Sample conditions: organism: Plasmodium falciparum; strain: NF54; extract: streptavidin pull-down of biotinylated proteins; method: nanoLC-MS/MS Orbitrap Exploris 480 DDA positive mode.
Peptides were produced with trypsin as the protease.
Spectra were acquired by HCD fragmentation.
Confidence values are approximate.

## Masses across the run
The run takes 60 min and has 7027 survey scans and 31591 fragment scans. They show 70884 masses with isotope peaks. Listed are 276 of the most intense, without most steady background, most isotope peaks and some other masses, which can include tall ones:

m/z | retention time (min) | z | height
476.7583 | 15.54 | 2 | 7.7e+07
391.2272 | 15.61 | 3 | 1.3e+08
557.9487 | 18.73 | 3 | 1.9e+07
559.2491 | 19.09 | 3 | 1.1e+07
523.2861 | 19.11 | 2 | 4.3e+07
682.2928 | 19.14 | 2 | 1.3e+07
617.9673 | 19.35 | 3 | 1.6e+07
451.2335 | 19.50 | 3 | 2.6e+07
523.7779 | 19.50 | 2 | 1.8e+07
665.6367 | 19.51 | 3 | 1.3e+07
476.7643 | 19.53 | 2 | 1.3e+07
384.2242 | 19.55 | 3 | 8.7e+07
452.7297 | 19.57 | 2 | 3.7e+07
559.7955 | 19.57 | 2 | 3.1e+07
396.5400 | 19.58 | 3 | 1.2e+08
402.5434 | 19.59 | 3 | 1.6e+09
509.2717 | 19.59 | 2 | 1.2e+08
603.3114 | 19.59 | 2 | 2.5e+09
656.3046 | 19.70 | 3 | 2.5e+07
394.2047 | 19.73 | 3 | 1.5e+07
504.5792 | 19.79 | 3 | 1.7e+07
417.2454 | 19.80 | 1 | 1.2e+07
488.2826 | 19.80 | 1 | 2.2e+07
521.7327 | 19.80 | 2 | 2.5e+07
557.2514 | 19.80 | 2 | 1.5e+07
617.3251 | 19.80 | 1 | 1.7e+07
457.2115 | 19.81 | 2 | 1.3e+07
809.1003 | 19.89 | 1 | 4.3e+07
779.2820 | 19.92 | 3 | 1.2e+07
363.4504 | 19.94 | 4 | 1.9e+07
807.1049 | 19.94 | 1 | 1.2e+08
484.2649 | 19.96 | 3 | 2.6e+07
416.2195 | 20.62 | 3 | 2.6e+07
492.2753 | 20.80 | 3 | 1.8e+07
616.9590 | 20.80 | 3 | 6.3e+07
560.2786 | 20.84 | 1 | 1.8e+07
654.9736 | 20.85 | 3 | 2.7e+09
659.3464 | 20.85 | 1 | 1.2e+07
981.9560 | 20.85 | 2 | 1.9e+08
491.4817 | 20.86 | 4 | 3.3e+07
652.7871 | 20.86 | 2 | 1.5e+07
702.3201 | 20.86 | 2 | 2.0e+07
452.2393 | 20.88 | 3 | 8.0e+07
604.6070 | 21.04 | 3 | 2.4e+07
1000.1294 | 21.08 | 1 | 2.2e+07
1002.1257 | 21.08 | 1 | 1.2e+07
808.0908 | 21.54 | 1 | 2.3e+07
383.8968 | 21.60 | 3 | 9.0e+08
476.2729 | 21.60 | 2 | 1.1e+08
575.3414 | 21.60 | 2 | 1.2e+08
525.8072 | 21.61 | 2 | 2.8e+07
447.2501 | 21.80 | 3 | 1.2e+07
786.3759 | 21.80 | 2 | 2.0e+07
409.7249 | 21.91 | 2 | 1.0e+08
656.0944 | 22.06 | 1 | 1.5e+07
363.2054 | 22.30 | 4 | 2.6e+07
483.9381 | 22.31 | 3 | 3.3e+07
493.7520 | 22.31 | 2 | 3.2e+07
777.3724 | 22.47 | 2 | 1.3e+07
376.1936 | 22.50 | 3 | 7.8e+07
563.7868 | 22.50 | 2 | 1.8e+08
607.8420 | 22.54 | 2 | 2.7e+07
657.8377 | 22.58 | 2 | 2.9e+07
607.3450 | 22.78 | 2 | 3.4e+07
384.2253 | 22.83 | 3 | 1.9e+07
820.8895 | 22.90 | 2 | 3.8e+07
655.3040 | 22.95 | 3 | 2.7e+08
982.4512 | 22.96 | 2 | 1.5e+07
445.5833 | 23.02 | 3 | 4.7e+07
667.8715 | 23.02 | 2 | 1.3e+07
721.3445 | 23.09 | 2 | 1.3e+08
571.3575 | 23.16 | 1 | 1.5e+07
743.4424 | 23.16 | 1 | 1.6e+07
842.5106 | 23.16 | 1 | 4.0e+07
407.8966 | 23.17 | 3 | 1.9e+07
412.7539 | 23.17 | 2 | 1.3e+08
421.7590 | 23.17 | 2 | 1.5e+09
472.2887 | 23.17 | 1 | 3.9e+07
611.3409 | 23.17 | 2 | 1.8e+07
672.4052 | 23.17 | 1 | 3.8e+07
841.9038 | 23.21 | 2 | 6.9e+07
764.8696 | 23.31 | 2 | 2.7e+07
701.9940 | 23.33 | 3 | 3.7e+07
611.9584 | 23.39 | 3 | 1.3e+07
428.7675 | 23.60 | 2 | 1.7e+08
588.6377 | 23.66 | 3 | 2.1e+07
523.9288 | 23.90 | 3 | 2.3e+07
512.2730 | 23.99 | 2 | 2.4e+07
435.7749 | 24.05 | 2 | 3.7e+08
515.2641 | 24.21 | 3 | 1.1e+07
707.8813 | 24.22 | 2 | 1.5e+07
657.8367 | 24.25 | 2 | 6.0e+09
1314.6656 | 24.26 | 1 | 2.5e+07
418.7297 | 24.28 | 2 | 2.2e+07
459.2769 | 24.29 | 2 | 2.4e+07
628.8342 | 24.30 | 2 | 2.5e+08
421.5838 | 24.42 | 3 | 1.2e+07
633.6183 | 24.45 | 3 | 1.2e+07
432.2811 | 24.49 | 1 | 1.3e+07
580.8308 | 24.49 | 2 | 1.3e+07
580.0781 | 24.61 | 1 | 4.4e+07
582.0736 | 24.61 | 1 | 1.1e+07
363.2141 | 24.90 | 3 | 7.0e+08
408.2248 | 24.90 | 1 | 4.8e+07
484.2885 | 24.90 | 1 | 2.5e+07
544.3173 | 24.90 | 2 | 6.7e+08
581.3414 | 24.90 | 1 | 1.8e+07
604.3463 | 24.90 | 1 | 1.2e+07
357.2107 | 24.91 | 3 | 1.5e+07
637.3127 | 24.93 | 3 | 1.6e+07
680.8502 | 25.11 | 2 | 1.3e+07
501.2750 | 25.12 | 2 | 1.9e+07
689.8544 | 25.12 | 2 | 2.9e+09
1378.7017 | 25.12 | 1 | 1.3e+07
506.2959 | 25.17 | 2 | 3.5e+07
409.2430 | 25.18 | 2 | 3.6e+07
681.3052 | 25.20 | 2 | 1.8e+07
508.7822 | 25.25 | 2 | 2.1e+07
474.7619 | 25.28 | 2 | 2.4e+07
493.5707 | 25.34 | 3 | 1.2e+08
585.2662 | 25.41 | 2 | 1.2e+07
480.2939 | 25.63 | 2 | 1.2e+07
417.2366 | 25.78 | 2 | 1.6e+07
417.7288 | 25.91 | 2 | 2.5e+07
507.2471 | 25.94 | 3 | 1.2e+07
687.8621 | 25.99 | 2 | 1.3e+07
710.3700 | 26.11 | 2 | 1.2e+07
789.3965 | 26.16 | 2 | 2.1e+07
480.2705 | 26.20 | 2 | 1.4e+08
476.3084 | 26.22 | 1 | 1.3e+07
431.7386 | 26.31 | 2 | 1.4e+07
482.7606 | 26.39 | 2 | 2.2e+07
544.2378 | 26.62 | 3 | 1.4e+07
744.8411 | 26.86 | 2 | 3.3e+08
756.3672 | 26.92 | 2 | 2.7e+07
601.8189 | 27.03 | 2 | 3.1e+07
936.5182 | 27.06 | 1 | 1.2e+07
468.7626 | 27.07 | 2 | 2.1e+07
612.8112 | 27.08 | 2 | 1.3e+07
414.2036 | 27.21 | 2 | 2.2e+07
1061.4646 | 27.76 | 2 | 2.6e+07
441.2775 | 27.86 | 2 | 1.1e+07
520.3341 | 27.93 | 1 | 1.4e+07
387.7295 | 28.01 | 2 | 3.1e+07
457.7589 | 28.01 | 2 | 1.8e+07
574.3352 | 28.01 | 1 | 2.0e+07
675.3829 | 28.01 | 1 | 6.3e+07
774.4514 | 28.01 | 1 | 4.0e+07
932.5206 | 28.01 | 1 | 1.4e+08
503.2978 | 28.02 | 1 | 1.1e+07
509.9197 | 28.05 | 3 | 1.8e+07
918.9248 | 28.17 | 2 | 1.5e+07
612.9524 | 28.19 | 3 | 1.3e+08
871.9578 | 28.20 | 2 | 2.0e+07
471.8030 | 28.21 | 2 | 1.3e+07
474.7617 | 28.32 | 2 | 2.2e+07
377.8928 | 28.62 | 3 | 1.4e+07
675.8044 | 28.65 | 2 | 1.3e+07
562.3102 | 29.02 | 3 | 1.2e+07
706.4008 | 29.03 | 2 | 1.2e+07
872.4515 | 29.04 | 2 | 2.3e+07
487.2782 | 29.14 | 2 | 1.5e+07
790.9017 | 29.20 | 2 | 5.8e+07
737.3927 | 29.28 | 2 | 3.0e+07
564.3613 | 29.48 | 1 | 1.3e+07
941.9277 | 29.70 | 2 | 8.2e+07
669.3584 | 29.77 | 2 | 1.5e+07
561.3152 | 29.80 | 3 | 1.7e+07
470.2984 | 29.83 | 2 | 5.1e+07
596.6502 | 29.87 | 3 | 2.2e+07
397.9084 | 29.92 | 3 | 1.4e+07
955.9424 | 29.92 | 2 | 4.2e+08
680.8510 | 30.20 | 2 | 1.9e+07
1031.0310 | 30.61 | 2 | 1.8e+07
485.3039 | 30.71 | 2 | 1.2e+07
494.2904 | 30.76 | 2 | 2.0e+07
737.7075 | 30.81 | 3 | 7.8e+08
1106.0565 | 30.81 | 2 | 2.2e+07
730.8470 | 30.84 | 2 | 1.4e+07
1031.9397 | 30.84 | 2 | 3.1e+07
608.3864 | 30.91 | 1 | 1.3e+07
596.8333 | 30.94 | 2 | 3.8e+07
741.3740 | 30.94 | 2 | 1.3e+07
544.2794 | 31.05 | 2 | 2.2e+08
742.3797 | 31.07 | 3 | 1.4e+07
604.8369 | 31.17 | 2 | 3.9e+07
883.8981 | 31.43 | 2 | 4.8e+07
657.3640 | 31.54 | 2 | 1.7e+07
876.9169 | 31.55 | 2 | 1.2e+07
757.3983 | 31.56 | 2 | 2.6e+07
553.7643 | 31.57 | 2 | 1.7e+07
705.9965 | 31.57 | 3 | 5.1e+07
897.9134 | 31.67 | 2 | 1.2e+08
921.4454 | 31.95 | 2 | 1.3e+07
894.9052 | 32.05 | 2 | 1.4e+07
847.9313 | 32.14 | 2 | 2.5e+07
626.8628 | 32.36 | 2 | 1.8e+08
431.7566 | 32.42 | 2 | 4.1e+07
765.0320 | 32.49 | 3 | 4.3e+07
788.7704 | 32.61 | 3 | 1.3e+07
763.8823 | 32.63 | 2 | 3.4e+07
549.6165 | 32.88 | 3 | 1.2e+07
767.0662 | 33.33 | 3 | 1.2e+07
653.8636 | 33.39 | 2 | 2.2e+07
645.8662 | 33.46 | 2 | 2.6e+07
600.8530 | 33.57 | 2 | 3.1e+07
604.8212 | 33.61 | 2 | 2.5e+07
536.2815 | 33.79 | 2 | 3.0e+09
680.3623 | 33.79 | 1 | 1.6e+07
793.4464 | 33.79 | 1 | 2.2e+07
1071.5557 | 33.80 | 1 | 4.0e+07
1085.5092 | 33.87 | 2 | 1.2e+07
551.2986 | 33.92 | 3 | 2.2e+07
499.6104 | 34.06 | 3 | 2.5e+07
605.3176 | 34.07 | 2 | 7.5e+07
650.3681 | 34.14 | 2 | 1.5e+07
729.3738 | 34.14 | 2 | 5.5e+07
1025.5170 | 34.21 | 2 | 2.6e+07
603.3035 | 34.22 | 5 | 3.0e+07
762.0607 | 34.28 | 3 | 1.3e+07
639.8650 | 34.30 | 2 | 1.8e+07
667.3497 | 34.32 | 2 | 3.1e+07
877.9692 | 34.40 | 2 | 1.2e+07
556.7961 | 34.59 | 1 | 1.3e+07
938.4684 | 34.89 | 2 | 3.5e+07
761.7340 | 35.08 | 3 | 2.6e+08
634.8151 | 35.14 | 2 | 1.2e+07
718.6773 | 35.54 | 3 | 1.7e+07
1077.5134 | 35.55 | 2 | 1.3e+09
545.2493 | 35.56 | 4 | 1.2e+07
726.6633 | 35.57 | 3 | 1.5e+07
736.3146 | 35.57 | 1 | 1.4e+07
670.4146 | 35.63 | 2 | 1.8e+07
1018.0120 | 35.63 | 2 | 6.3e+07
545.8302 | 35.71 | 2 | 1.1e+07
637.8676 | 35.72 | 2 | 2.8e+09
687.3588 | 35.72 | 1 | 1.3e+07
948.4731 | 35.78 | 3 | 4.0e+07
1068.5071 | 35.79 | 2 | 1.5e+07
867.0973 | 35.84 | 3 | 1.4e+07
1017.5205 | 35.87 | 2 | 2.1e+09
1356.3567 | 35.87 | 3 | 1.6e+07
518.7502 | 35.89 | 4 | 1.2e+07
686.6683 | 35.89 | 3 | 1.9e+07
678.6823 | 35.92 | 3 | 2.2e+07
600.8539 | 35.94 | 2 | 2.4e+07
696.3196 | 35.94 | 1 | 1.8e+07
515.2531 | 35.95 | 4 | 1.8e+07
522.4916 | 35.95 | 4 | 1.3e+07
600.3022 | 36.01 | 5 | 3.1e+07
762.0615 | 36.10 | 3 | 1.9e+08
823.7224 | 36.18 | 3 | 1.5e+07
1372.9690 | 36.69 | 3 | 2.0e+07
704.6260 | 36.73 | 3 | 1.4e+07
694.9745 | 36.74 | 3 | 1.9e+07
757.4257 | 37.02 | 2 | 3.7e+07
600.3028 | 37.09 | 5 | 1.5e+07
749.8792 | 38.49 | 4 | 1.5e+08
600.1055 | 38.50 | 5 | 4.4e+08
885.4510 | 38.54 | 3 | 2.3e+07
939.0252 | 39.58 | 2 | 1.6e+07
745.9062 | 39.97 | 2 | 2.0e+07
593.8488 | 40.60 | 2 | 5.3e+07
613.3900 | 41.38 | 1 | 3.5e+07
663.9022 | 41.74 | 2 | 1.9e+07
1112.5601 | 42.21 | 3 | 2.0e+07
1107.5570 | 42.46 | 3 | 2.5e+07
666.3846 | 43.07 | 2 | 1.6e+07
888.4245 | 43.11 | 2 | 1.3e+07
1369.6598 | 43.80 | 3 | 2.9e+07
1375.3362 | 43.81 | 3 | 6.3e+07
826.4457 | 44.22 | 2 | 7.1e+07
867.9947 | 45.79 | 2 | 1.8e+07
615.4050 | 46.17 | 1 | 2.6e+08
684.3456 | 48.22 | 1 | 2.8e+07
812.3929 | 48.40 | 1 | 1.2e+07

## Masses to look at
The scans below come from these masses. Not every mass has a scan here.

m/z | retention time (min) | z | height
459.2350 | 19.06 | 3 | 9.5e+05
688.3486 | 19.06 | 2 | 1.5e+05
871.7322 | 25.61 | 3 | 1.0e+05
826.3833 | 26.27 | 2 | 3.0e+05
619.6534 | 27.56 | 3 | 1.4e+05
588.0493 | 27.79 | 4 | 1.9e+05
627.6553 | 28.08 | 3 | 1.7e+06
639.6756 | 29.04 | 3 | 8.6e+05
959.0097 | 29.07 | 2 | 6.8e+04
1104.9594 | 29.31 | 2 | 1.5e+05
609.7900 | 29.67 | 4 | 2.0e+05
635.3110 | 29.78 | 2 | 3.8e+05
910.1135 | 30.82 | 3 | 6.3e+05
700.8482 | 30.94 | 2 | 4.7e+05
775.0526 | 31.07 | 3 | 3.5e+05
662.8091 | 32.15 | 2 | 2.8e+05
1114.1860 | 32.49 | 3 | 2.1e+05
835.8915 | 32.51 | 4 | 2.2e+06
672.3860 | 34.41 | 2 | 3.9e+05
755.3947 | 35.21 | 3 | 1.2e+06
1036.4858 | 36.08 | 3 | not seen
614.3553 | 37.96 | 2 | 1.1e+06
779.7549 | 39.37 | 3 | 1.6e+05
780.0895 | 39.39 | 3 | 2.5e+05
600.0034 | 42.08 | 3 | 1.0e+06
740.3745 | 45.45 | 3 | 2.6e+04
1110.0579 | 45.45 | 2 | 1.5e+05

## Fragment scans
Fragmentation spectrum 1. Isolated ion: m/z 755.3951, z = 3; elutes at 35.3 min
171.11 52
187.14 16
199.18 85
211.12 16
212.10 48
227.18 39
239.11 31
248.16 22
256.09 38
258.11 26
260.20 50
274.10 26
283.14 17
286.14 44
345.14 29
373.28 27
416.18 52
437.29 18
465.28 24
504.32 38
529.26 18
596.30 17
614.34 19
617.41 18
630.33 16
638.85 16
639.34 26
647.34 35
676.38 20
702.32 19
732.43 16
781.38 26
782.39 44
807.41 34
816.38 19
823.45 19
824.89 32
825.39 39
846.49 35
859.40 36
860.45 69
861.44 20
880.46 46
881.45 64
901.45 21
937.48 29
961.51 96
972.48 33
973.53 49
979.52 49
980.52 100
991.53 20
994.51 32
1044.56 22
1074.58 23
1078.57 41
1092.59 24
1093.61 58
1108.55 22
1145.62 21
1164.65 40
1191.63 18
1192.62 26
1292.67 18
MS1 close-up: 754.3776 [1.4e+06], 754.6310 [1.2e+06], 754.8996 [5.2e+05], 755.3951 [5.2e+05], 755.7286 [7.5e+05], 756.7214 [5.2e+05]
Assignment: MDKQNELLFTAINVNDAVTK
Conf.: good, 90%
Other contenders: none
Peak annotations: 248.16 -> y2+, 647.34 -> y6+, 859.40 -> b7+, 860.45 -> y8+, 972.48 -> b8+, 973.53 -> y9+, 1044.56 -> y10+, 1145.62 -> y11+, 1292.67 -> y12+
Probable second peptide in the scan: DSAAAIVVYDITNR (2+), giving 274.10 -> b3+, 345.14 -> b4+, 416.18 -> b5+, 529.26 -> b6+, 781.38 -> y6+, 880.46 -> y7+, 979.52 -> y8+

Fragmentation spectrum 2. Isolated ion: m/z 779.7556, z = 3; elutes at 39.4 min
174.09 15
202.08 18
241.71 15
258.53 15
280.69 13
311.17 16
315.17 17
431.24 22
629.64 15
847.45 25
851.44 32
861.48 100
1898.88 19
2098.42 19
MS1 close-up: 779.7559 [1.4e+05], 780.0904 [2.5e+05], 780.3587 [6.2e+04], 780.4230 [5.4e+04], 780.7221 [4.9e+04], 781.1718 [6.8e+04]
Assignment: NSIVVHSNPSNITIPIEDFIK
Conf.: tentative, 60%
Other contenders: none
Peak annotations: 174.09 -> a2+, 202.08 -> b2+, 315.17 -> b3+, 431.24 -> y7++, 851.44 -> b8+, 861.48 -> y7+

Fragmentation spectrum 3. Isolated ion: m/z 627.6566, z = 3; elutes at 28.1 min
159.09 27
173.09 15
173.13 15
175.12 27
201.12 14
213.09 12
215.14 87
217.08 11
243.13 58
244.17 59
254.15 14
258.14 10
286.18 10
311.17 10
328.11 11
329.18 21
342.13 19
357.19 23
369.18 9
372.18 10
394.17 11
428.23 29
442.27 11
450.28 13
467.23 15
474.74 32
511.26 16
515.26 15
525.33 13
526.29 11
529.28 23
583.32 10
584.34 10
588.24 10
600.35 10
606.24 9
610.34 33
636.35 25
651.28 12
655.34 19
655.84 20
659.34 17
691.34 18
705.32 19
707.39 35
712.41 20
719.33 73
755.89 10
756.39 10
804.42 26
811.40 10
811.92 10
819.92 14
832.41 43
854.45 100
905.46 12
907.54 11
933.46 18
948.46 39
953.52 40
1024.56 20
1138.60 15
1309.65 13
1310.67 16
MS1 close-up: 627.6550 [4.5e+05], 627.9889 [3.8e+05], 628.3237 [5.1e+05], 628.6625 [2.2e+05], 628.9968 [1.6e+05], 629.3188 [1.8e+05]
Assignment: IEESLGNNAVFAGEKFR
Conf.: firm, 99%
Other contenders: none
Peak annotations: 175.12 -> y1+, 215.14 -> a2+, 243.13 -> b2+, 372.18 -> b3+, 450.28 -> y3+, 636.35 -> y5+, 655.34 -> y12++, 655.84 -> y12++ isotope, 707.39 -> y6+, 811.40 -> y15-NH3++, 819.92 -> y15++, 854.45 -> y7+, 953.52 -> y8+, 1024.56 -> y9+, 1138.60 -> y10+

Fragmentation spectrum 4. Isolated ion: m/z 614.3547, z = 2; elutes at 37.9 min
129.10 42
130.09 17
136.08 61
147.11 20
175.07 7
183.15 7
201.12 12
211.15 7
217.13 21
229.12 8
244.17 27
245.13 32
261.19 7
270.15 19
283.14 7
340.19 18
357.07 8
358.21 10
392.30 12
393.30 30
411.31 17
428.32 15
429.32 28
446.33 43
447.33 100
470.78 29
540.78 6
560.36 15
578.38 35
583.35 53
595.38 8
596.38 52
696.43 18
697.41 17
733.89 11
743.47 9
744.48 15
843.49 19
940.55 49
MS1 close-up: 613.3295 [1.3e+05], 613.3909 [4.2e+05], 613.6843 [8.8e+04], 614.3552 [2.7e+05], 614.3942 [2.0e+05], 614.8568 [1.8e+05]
Assignment: SSLPFLPIEPK
Conf.: firm, 99%
Other contenders: none
Peak annotations: 129.10 -> y1-H2O+, 130.09 -> y1-NH3+, 147.11 -> y1+, 175.07 -> b2+, 244.17 -> y2+, 270.15 -> b3-H2O+, 340.19 -> internal PIE, 358.21 -> internal LPF, 470.78 -> y8++, 583.35 -> y5+, 696.43 -> y6+, 843.49 -> y7+, 940.55 -> y8+

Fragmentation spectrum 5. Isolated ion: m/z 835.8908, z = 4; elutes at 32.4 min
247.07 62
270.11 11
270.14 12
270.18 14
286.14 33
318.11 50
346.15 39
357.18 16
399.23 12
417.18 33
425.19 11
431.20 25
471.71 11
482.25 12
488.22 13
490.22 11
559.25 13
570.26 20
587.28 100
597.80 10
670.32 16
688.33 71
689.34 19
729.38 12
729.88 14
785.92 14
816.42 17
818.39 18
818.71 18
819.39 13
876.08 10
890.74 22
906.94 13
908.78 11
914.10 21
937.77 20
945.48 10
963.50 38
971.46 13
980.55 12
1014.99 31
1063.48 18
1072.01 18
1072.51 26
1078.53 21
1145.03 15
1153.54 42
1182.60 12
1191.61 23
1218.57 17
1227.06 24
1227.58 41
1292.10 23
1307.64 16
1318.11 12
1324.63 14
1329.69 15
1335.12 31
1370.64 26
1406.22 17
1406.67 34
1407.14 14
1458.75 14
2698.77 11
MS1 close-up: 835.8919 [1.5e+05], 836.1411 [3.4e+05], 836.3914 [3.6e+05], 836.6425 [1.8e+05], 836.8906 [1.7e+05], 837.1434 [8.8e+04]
Assignment: IAMDVAASEFYNSENKTYDLDFKTPNNDK
Conf.: firm, 99%
Other contenders: none
Peak annotations: 247.07 -> internal MD, 286.14 -> internal DVA, 318.11 -> internal AMD, 346.15 -> internal MDV, 357.18 -> internal DVAA, 417.18 -> internal AMDV, 431.20 -> b4+, 482.25 -> y8++, 490.22 -> y4+, 570.26 -> y5-NH3+, 587.28 -> y5+, 670.32 -> y6-H2O+, 688.33 -> y6+, 816.42 -> y7+, 818.39 -> y20+++, 906.94 -> y15++, 914.10 -> y23+++, 937.77 -> y24+++, 945.48 -> y8-H2O+, 963.50 -> y8+, 971.46 -> y16++, 1014.99 -> y17++, 1063.48 -> y18-NH3++, 1072.01 -> y18++, 1072.51 -> y18++ isotope, 1078.53 -> y9+, 1145.03 -> y19-NH3++, 1153.54 -> y19++, 1191.61 -> y10+, 1218.57 -> y20-NH3++, 1227.06 -> y20++, 1318.11 -> b23-H2O++, 1335.12 -> y22++, 1370.64 -> y23++

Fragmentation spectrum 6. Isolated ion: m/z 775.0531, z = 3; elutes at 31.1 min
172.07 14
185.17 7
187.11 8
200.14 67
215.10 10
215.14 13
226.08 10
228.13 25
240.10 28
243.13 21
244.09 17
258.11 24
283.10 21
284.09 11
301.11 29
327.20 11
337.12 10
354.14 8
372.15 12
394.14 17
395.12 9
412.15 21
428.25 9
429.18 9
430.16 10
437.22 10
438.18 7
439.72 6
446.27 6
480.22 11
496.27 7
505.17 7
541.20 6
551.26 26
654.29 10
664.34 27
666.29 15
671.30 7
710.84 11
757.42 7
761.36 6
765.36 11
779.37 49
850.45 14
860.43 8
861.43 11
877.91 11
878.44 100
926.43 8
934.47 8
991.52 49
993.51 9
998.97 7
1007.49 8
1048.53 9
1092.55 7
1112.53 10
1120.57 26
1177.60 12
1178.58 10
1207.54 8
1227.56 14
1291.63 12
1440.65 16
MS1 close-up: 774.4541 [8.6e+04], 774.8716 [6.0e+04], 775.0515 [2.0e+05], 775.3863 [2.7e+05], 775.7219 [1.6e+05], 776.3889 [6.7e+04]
Assignment: NIVEINSINVDSVC(cam)STMGSRK
Conf.: good, 90%
Other contenders: none
Peak annotations: 200.14 -> a2+, 228.13 -> b2+, 327.20 -> b3+, 877.91 -> y16++, 926.43 -> y8+, 934.47 -> y17++, 998.97 -> y18++, 1007.49 -> y9-H2O+, 1048.53 -> y19++, 1112.53 -> y10+, 1227.56 -> y11+, 1440.65 -> y13+

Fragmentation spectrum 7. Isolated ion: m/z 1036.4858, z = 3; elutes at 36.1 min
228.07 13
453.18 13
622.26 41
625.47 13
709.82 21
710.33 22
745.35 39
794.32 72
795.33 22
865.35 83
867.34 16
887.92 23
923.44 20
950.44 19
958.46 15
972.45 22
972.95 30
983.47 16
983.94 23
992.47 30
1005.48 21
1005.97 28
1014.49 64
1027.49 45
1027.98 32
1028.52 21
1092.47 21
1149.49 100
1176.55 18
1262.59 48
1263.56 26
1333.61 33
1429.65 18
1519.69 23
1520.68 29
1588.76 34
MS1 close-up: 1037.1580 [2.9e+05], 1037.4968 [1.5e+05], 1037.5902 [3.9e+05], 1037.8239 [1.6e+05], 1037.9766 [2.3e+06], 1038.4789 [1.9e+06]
Assignment: LLSSEKEDVC(cam)EQAVWALGNIAGDSAEC(cam)R
Conf.: good, 90%
Other contenders: none
Peak annotations: 622.26 -> y5+, 709.82 -> b12++, 745.35 -> b13++, 794.32 -> y7+, 865.35 -> y8+, 887.92 -> b15++, 923.44 -> b16++, 1092.47 -> y10+, 1149.49 -> y11+, 1262.59 -> y12+, 1333.61 -> y13+, 1519.69 -> y14+, 1588.76 -> b14+

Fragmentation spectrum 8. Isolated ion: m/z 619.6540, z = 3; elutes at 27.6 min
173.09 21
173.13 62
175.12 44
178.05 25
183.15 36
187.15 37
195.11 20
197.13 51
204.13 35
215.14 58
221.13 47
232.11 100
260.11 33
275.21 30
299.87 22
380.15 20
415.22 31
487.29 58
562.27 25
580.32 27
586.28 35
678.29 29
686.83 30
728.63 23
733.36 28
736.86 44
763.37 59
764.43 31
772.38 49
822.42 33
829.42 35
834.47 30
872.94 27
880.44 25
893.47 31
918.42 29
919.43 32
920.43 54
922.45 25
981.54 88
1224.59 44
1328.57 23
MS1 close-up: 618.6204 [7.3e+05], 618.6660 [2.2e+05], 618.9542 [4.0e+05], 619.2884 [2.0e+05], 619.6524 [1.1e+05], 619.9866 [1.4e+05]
Assignment: ITVATFSDEEAIRYNK
Conf.: good, 90%
Other contenders: none
Peak annotations: 187.15 -> a2+, 197.13 -> b2-H2O+, 215.14 -> b2+, 580.32 -> y4+, 736.86 -> y12++, 763.37 -> y13-H2O++, 764.43 -> y6+, 772.38 -> y13++, 893.47 -> y7+, 1224.59 -> y10+

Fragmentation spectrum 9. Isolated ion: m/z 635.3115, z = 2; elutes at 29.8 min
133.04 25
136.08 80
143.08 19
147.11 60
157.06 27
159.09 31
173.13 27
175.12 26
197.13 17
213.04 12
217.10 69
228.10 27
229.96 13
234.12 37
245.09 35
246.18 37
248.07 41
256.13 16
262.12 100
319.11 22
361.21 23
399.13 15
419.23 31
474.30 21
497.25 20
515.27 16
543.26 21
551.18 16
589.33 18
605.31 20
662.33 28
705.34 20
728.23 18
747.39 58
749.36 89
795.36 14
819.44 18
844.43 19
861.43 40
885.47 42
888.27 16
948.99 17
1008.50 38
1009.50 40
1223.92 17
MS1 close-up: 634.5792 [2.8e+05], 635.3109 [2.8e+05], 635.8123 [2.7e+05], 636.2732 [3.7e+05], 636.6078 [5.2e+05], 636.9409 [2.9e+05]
Assignment: FNFNGTDLDVK
Conf.: firm, 99%
Other contenders: none
Peak annotations: 147.11 -> y1+, 234.12 -> a2+, 245.09 -> b2-NH3+, 246.18 -> y2+, 262.12 -> b2+, 361.21 -> y3+, 474.30 -> y4+, 589.33 -> y5+, 747.39 -> y7+, 861.43 -> y8+, 1008.50 -> y9+, 1009.50 -> y9+ isotope

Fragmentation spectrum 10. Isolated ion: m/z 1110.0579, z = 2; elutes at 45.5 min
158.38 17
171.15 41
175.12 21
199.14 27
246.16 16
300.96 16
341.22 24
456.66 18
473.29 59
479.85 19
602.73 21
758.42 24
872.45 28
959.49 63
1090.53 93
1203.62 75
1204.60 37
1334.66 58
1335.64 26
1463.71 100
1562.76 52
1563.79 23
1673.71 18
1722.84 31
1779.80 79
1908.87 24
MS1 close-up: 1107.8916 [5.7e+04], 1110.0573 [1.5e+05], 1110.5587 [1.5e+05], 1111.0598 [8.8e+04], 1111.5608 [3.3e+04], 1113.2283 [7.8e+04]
Assignment: VVLGAGC(cam)VEMLMSNAVDNLAR
Conf.: firm, 99%
Other contenders: none
Peak annotations: 171.15 -> a2+, 175.12 -> y1+, 199.14 -> b2+, 246.16 -> y2+, 341.22 -> internal VLGA, 473.29 -> y4+, 758.42 -> y7+, 872.45 -> y8+, 959.49 -> y9+, 1090.53 -> y10+, 1203.62 -> y11+, 1334.66 -> y12+, 1463.71 -> y13+, 1562.76 -> y14+, 1779.80 -> y16+

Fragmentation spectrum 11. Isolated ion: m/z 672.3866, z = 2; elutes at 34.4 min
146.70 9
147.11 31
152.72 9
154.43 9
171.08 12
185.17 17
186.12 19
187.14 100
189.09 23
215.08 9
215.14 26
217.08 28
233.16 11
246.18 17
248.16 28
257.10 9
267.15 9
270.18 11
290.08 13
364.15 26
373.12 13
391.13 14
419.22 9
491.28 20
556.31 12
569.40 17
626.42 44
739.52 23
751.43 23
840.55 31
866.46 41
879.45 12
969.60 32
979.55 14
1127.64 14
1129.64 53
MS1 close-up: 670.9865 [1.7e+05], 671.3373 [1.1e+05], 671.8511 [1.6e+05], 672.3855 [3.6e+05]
Assignment: TLC(cam)ETLGPLIVK
Conf.: firm, 99%
Other contenders: none
Peak annotations: 147.11 -> y1+, 187.14 -> a2+, 215.14 -> b2+, 246.18 -> y2+, 290.08 -> internal C(cam)E, 373.12 -> internal C(cam)ET-H2O, 391.13 -> internal C(cam)ET, 556.31 -> y10-H2O++, 569.40 -> y5+, 626.42 -> y6+, 739.52 -> y7+, 840.55 -> y8+, 969.60 -> y9+, 1129.64 -> y10+

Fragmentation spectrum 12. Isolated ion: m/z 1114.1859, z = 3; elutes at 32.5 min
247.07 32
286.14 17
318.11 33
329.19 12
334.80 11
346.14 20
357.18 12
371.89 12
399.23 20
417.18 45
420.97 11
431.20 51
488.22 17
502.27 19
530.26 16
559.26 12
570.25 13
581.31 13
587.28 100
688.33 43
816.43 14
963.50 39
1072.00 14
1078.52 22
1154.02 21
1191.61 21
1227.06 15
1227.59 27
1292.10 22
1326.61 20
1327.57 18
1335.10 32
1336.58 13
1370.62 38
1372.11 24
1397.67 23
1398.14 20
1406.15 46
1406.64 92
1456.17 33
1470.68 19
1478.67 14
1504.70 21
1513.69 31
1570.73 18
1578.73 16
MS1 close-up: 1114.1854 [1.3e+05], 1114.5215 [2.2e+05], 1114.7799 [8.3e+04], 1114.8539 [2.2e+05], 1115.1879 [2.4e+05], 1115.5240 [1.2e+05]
The same neutral mass as scan 5, at another charge and at about the same time. Recurring here: that scan's y7+, y8+, y9+, y10+, y18++, y20++, y22++ and y23++.
Assignment: IAMDVAASEFYNSENKTYDLDFKTPNNDK
Conf.: firm, 99%
Other contenders: none
Peak annotations: 247.07 -> internal MD, 286.14 -> internal DVA, 318.11 -> internal AMD, 346.14 -> internal MDV, 417.18 -> internal AMDV, 431.20 -> b4+, 502.27 -> a5+, 530.26 -> b5+, 570.25 -> y5-NH3+, 587.28 -> y5+, 688.33 -> y6+, 816.43 -> y7+, 963.50 -> y8+, 1072.00 -> y18++, 1078.52 -> y9+, 1191.61 -> y10+, 1227.06 -> y20++, 1326.61 -> y22-NH3++, 1335.10 -> y22++, 1370.62 -> y23++, 1406.15 -> y24++, 1406.64 -> y24++ isotope, 1504.70 -> y26-NH3++, 1570.73 -> y13+, 1578.73 -> y27++

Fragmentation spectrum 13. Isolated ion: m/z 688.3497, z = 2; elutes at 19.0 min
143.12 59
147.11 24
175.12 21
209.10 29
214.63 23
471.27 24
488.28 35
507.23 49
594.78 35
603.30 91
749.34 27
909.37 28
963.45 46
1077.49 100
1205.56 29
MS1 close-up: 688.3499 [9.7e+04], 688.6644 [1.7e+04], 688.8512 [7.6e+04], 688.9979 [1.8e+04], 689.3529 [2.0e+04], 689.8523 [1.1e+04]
Assignment: AVKNDVEIDNMK
Conf.: firm, 99%
Other contenders: none
Peak annotations: 143.12 -> a2+, 147.11 -> y1+, 507.23 -> y4+, 594.78 -> y10-NH3++, 603.30 -> y10++, 749.34 -> y6+, 963.45 -> y8+, 1077.49 -> y9+, 1205.56 -> y10+

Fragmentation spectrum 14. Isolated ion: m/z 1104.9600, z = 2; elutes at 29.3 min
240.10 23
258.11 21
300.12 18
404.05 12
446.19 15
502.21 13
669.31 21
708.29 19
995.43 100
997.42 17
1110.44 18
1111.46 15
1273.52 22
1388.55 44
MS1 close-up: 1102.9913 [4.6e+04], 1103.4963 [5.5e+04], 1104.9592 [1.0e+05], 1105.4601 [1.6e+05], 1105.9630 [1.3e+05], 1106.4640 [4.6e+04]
Assignment: STEQFDIDYDPNDYNNMK
Conf.: good, 90%
Other contenders: none
Peak annotations: 240.10 -> internal EQ-H2O, 258.11 -> internal EQ, 300.12 -> b3-H2O+, 446.19 -> b4+, 669.31 -> y5+, 708.29 -> b6+, 995.43 -> y8+, 1110.44 -> y9+, 1273.52 -> y10+, 1388.55 -> y11+

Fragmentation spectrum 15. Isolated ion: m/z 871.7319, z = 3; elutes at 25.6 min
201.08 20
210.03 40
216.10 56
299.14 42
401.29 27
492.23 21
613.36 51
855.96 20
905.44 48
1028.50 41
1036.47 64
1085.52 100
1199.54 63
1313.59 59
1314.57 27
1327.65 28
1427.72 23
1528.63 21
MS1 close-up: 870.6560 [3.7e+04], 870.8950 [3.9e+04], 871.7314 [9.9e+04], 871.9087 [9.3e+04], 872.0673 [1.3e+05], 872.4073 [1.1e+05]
Assignment: ANEC(cam)ENPKEDVELGGDENPDIIR
Conf.: tentative, 60%
Other contenders: none
Peak annotations: 613.36 -> y5+, 1028.50 -> y9+, 1085.52 -> y10+, 1327.65 -> y12+

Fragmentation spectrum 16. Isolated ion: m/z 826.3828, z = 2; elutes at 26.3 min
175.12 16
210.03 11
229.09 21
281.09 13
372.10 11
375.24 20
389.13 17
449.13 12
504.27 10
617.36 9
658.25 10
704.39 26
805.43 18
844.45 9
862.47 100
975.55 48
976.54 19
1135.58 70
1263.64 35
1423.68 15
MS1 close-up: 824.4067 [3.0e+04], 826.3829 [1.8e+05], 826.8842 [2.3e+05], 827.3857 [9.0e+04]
Assignment: NNC(cam)QC(cam)LGTSLESIR
Conf.: firm, 99%
Other contenders: none
Peak annotations: 175.12 -> y1+, 229.09 -> b2+, 372.10 -> b3-NH3+, 375.24 -> y3+, 389.13 -> b3+, 449.13 -> internal C(cam)QC(cam), 504.27 -> y4+, 617.36 -> y5+, 704.39 -> y6+, 805.43 -> y7+, 844.45 -> y8-H2O+, 862.47 -> y8+, 975.55 -> y9+, 1135.58 -> y10+, 1263.64 -> y11+, 1423.68 -> y12+

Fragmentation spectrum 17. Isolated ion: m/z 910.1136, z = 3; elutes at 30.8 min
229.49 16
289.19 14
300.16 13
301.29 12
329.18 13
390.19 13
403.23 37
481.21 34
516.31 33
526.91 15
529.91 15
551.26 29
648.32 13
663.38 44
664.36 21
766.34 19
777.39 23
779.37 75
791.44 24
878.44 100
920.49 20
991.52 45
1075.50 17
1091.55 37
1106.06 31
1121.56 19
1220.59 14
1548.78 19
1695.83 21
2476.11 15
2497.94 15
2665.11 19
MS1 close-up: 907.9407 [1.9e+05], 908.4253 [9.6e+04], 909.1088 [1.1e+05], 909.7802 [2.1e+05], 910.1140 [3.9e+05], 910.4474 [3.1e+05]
Assignment: unidentified

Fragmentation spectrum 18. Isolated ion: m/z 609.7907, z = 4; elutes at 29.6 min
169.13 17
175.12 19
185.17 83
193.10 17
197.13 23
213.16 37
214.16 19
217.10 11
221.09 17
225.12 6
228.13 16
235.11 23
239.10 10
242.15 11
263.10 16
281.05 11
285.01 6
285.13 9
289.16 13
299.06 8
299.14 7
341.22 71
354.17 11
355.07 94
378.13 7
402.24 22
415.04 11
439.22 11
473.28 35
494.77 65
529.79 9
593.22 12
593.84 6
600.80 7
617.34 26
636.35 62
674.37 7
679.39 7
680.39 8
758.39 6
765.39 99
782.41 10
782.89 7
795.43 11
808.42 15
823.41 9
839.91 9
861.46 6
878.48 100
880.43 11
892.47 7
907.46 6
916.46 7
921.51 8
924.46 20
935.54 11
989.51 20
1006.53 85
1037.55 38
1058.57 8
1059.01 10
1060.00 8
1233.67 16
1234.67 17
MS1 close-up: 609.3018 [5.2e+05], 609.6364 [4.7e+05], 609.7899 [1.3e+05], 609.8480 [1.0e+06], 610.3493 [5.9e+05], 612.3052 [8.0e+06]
Assignment: VGYGDNADEDVDKHIEYLVER
Conf.: good, 90%
Other contenders: none
Peak annotations: 175.12 -> y1+, 529.79 -> y8++, 593.84 -> y9++, 679.39 -> y5+, 758.39 -> y12++, 808.42 -> y6+, 880.43 -> y14++, 921.51 -> y7+, 1058.57 -> y8+
Probable second peptide in the scan: FDDTNPVLEDIKYEK (3+), giving 263.10 -> b2+, 378.13 -> b3+, 439.22 -> y3+, 593.22 -> b5+, 795.43 -> y6+, 1037.55 -> y8+, 1233.67 -> y10+

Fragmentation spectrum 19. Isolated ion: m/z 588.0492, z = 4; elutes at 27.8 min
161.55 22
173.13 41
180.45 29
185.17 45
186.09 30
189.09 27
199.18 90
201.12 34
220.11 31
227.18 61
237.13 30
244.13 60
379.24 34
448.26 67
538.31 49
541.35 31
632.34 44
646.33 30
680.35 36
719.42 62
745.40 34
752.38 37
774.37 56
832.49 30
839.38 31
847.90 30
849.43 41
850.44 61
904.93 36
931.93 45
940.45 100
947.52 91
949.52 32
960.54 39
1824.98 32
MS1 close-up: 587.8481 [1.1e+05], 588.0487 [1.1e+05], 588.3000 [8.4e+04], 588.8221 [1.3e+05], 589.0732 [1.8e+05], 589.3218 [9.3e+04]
Assignment: no reliable match

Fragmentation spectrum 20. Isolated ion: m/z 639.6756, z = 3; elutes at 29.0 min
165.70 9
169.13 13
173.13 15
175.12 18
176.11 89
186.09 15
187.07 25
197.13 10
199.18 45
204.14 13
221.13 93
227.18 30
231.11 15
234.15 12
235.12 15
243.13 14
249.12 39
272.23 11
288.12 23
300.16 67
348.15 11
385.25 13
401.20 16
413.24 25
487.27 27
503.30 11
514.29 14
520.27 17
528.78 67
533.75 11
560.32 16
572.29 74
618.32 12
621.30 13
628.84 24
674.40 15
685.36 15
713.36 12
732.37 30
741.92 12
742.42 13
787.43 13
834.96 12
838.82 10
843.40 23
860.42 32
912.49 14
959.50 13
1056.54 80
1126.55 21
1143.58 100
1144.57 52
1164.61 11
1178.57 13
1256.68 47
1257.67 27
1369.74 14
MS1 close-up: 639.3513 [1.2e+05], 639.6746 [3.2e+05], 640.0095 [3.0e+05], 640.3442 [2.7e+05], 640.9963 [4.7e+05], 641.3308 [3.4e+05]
Assignment: FTGELIISPVQNDNNKK
Conf.: firm, 99%
Other contenders: none
Peak annotations: 169.13 -> internal PV-CO, 187.07 -> internal GE, 197.13 -> internal PV, 199.18 -> internal LI-CO, 221.13 -> a2+, 227.18 -> internal LI, 231.11 -> b2-H2O+, 243.13 -> internal EL, 249.12 -> b2+, 300.16 -> internal GEL, 401.20 -> internal TGEL, 413.24 -> internal GELI, 503.30 -> y4+, 520.27 -> y9-NH3++, 528.78 -> y9++, 572.29 -> y10++, 618.32 -> y5+, 628.84 -> y11++, 685.36 -> y12++, 732.37 -> y6+, 741.92 -> y13++, 742.42 -> y13++ isotope, 834.96 -> y15++, 843.40 -> y7-NH3+, 860.42 -> y7+, 959.50 -> y8+, 1056.54 -> y9+, 1126.55 -> y10-NH3+, 1143.58 -> y10+, 1256.68 -> y11+, 1369.74 -> y12+

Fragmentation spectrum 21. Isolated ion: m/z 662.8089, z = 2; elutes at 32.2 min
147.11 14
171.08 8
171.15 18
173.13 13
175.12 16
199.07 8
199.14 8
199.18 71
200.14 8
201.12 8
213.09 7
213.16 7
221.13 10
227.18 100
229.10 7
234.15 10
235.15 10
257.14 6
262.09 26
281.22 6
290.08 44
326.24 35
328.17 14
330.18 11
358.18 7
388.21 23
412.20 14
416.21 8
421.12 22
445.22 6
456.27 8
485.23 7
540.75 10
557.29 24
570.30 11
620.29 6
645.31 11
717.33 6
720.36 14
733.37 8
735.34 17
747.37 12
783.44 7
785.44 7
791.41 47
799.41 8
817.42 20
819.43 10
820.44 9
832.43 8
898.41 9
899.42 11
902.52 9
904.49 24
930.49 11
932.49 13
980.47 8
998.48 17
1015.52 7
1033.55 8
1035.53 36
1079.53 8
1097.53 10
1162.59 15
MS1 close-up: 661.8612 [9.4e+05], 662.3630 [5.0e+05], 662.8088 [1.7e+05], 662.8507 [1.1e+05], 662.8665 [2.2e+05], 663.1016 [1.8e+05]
Assignment: C(cam)EMLGEMISVR
Conf.: good, 90%
Other contenders: none
Peak annotations: 175.12 -> y1+, 262.09 -> a2+, 290.08 -> b2+, 421.12 -> b3+, 791.41 -> y7+, 904.49 -> y8+, 1035.53 -> y9+

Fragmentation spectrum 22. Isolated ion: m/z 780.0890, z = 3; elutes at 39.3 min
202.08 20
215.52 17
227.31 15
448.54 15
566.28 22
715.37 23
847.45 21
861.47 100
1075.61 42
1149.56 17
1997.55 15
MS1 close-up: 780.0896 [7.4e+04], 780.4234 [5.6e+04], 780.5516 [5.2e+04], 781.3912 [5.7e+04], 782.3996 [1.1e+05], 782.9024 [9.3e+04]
Assignment: NSIVVHSNPSNITIPIEDFIK at M+1
Conf.: tentative, 60%
Other contenders: none
Peak annotations: 202.08 -> b2+, 566.28 -> b11-H2O++, 861.47 -> y7+, 1075.61 -> y9+, 1149.56 -> b11+

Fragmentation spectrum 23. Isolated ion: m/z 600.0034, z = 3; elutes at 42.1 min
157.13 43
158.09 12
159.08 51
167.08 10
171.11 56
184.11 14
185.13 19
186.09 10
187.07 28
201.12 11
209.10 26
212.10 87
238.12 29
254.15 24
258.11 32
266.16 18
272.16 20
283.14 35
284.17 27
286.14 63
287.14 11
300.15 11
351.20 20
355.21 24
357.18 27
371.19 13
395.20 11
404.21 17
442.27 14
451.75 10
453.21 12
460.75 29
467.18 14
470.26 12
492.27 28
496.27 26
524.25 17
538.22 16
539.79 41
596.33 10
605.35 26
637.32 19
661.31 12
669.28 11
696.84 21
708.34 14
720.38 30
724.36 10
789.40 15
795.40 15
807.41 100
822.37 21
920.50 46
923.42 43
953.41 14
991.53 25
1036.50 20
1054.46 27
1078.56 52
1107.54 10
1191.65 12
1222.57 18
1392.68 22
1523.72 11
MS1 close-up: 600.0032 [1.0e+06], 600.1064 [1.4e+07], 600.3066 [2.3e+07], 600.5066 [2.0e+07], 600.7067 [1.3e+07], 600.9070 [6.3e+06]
Assignment: no reliable match
Part of the spectrum fits: VADALTNAVAHVDDMPNALSALSDLHAHK (5+), giving 171.11 -> b2+, 284.17 -> y2+, 286.14 -> b3+, 355.21 -> y3+, 357.18 -> b4+, 470.26 -> b5+, 492.27 -> y4+, 605.35 -> y5+, 720.38 -> y6+, 807.41 -> y7+, 920.50 -> y8+, 991.53 -> y9+, 1078.56 -> y10+, 1191.65 -> y11+, 1392.68 -> b14+, 1523.72 -> b15+

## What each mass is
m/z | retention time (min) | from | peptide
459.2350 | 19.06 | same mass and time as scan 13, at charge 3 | AVKNDVEIDNMK
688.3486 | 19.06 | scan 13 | AVKNDVEIDNMK
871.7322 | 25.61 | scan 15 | ANEC(cam)ENPKEDVELGGDENPDIIR (uncertain)
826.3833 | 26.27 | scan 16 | NNC(cam)QC(cam)LGTSLESIR
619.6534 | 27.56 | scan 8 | ITVATFSDEEAIRYNK
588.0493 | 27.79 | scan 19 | unlabelled
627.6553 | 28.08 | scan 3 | IEESLGNNAVFAGEKFR
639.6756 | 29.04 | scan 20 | FTGELIISPVQNDNNKK
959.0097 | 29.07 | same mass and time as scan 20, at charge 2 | FTGELIISPVQNDNNKK
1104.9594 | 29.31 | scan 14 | STEQFDIDYDPNDYNNMK
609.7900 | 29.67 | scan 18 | VGYGDNADEDVDKHIEYLVER
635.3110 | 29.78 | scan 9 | FNFNGTDLDVK
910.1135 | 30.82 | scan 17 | unlabelled
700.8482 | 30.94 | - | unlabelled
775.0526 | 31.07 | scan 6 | NIVEINSINVDSVC(cam)STMGSRK
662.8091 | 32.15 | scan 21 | C(cam)EMLGEMISVR
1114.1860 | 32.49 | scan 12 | IAMDVAASEFYNSENKTYDLDFKTPNNDK
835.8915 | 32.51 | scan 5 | IAMDVAASEFYNSENKTYDLDFKTPNNDK
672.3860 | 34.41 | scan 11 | TLC(cam)ETLGPLIVK
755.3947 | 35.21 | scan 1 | MDKQNELLFTAINVNDAVTK
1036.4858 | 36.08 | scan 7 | LLSSEKEDVC(cam)EQAVWALGNIAGDSAEC(cam)R
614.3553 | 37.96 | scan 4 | SSLPFLPIEPK
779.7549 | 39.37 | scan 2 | NSIVVHSNPSNITIPIEDFIK (uncertain)
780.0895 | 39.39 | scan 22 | NSIVVHSNPSNITIPIEDFIK at M+1 (uncertain)
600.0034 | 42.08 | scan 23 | unlabelled
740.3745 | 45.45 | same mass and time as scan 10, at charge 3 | VVLGAGC(cam)VEMLMSNAVDNLAR
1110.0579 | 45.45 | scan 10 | VVLGAGC(cam)VEMLMSNAVDNLAR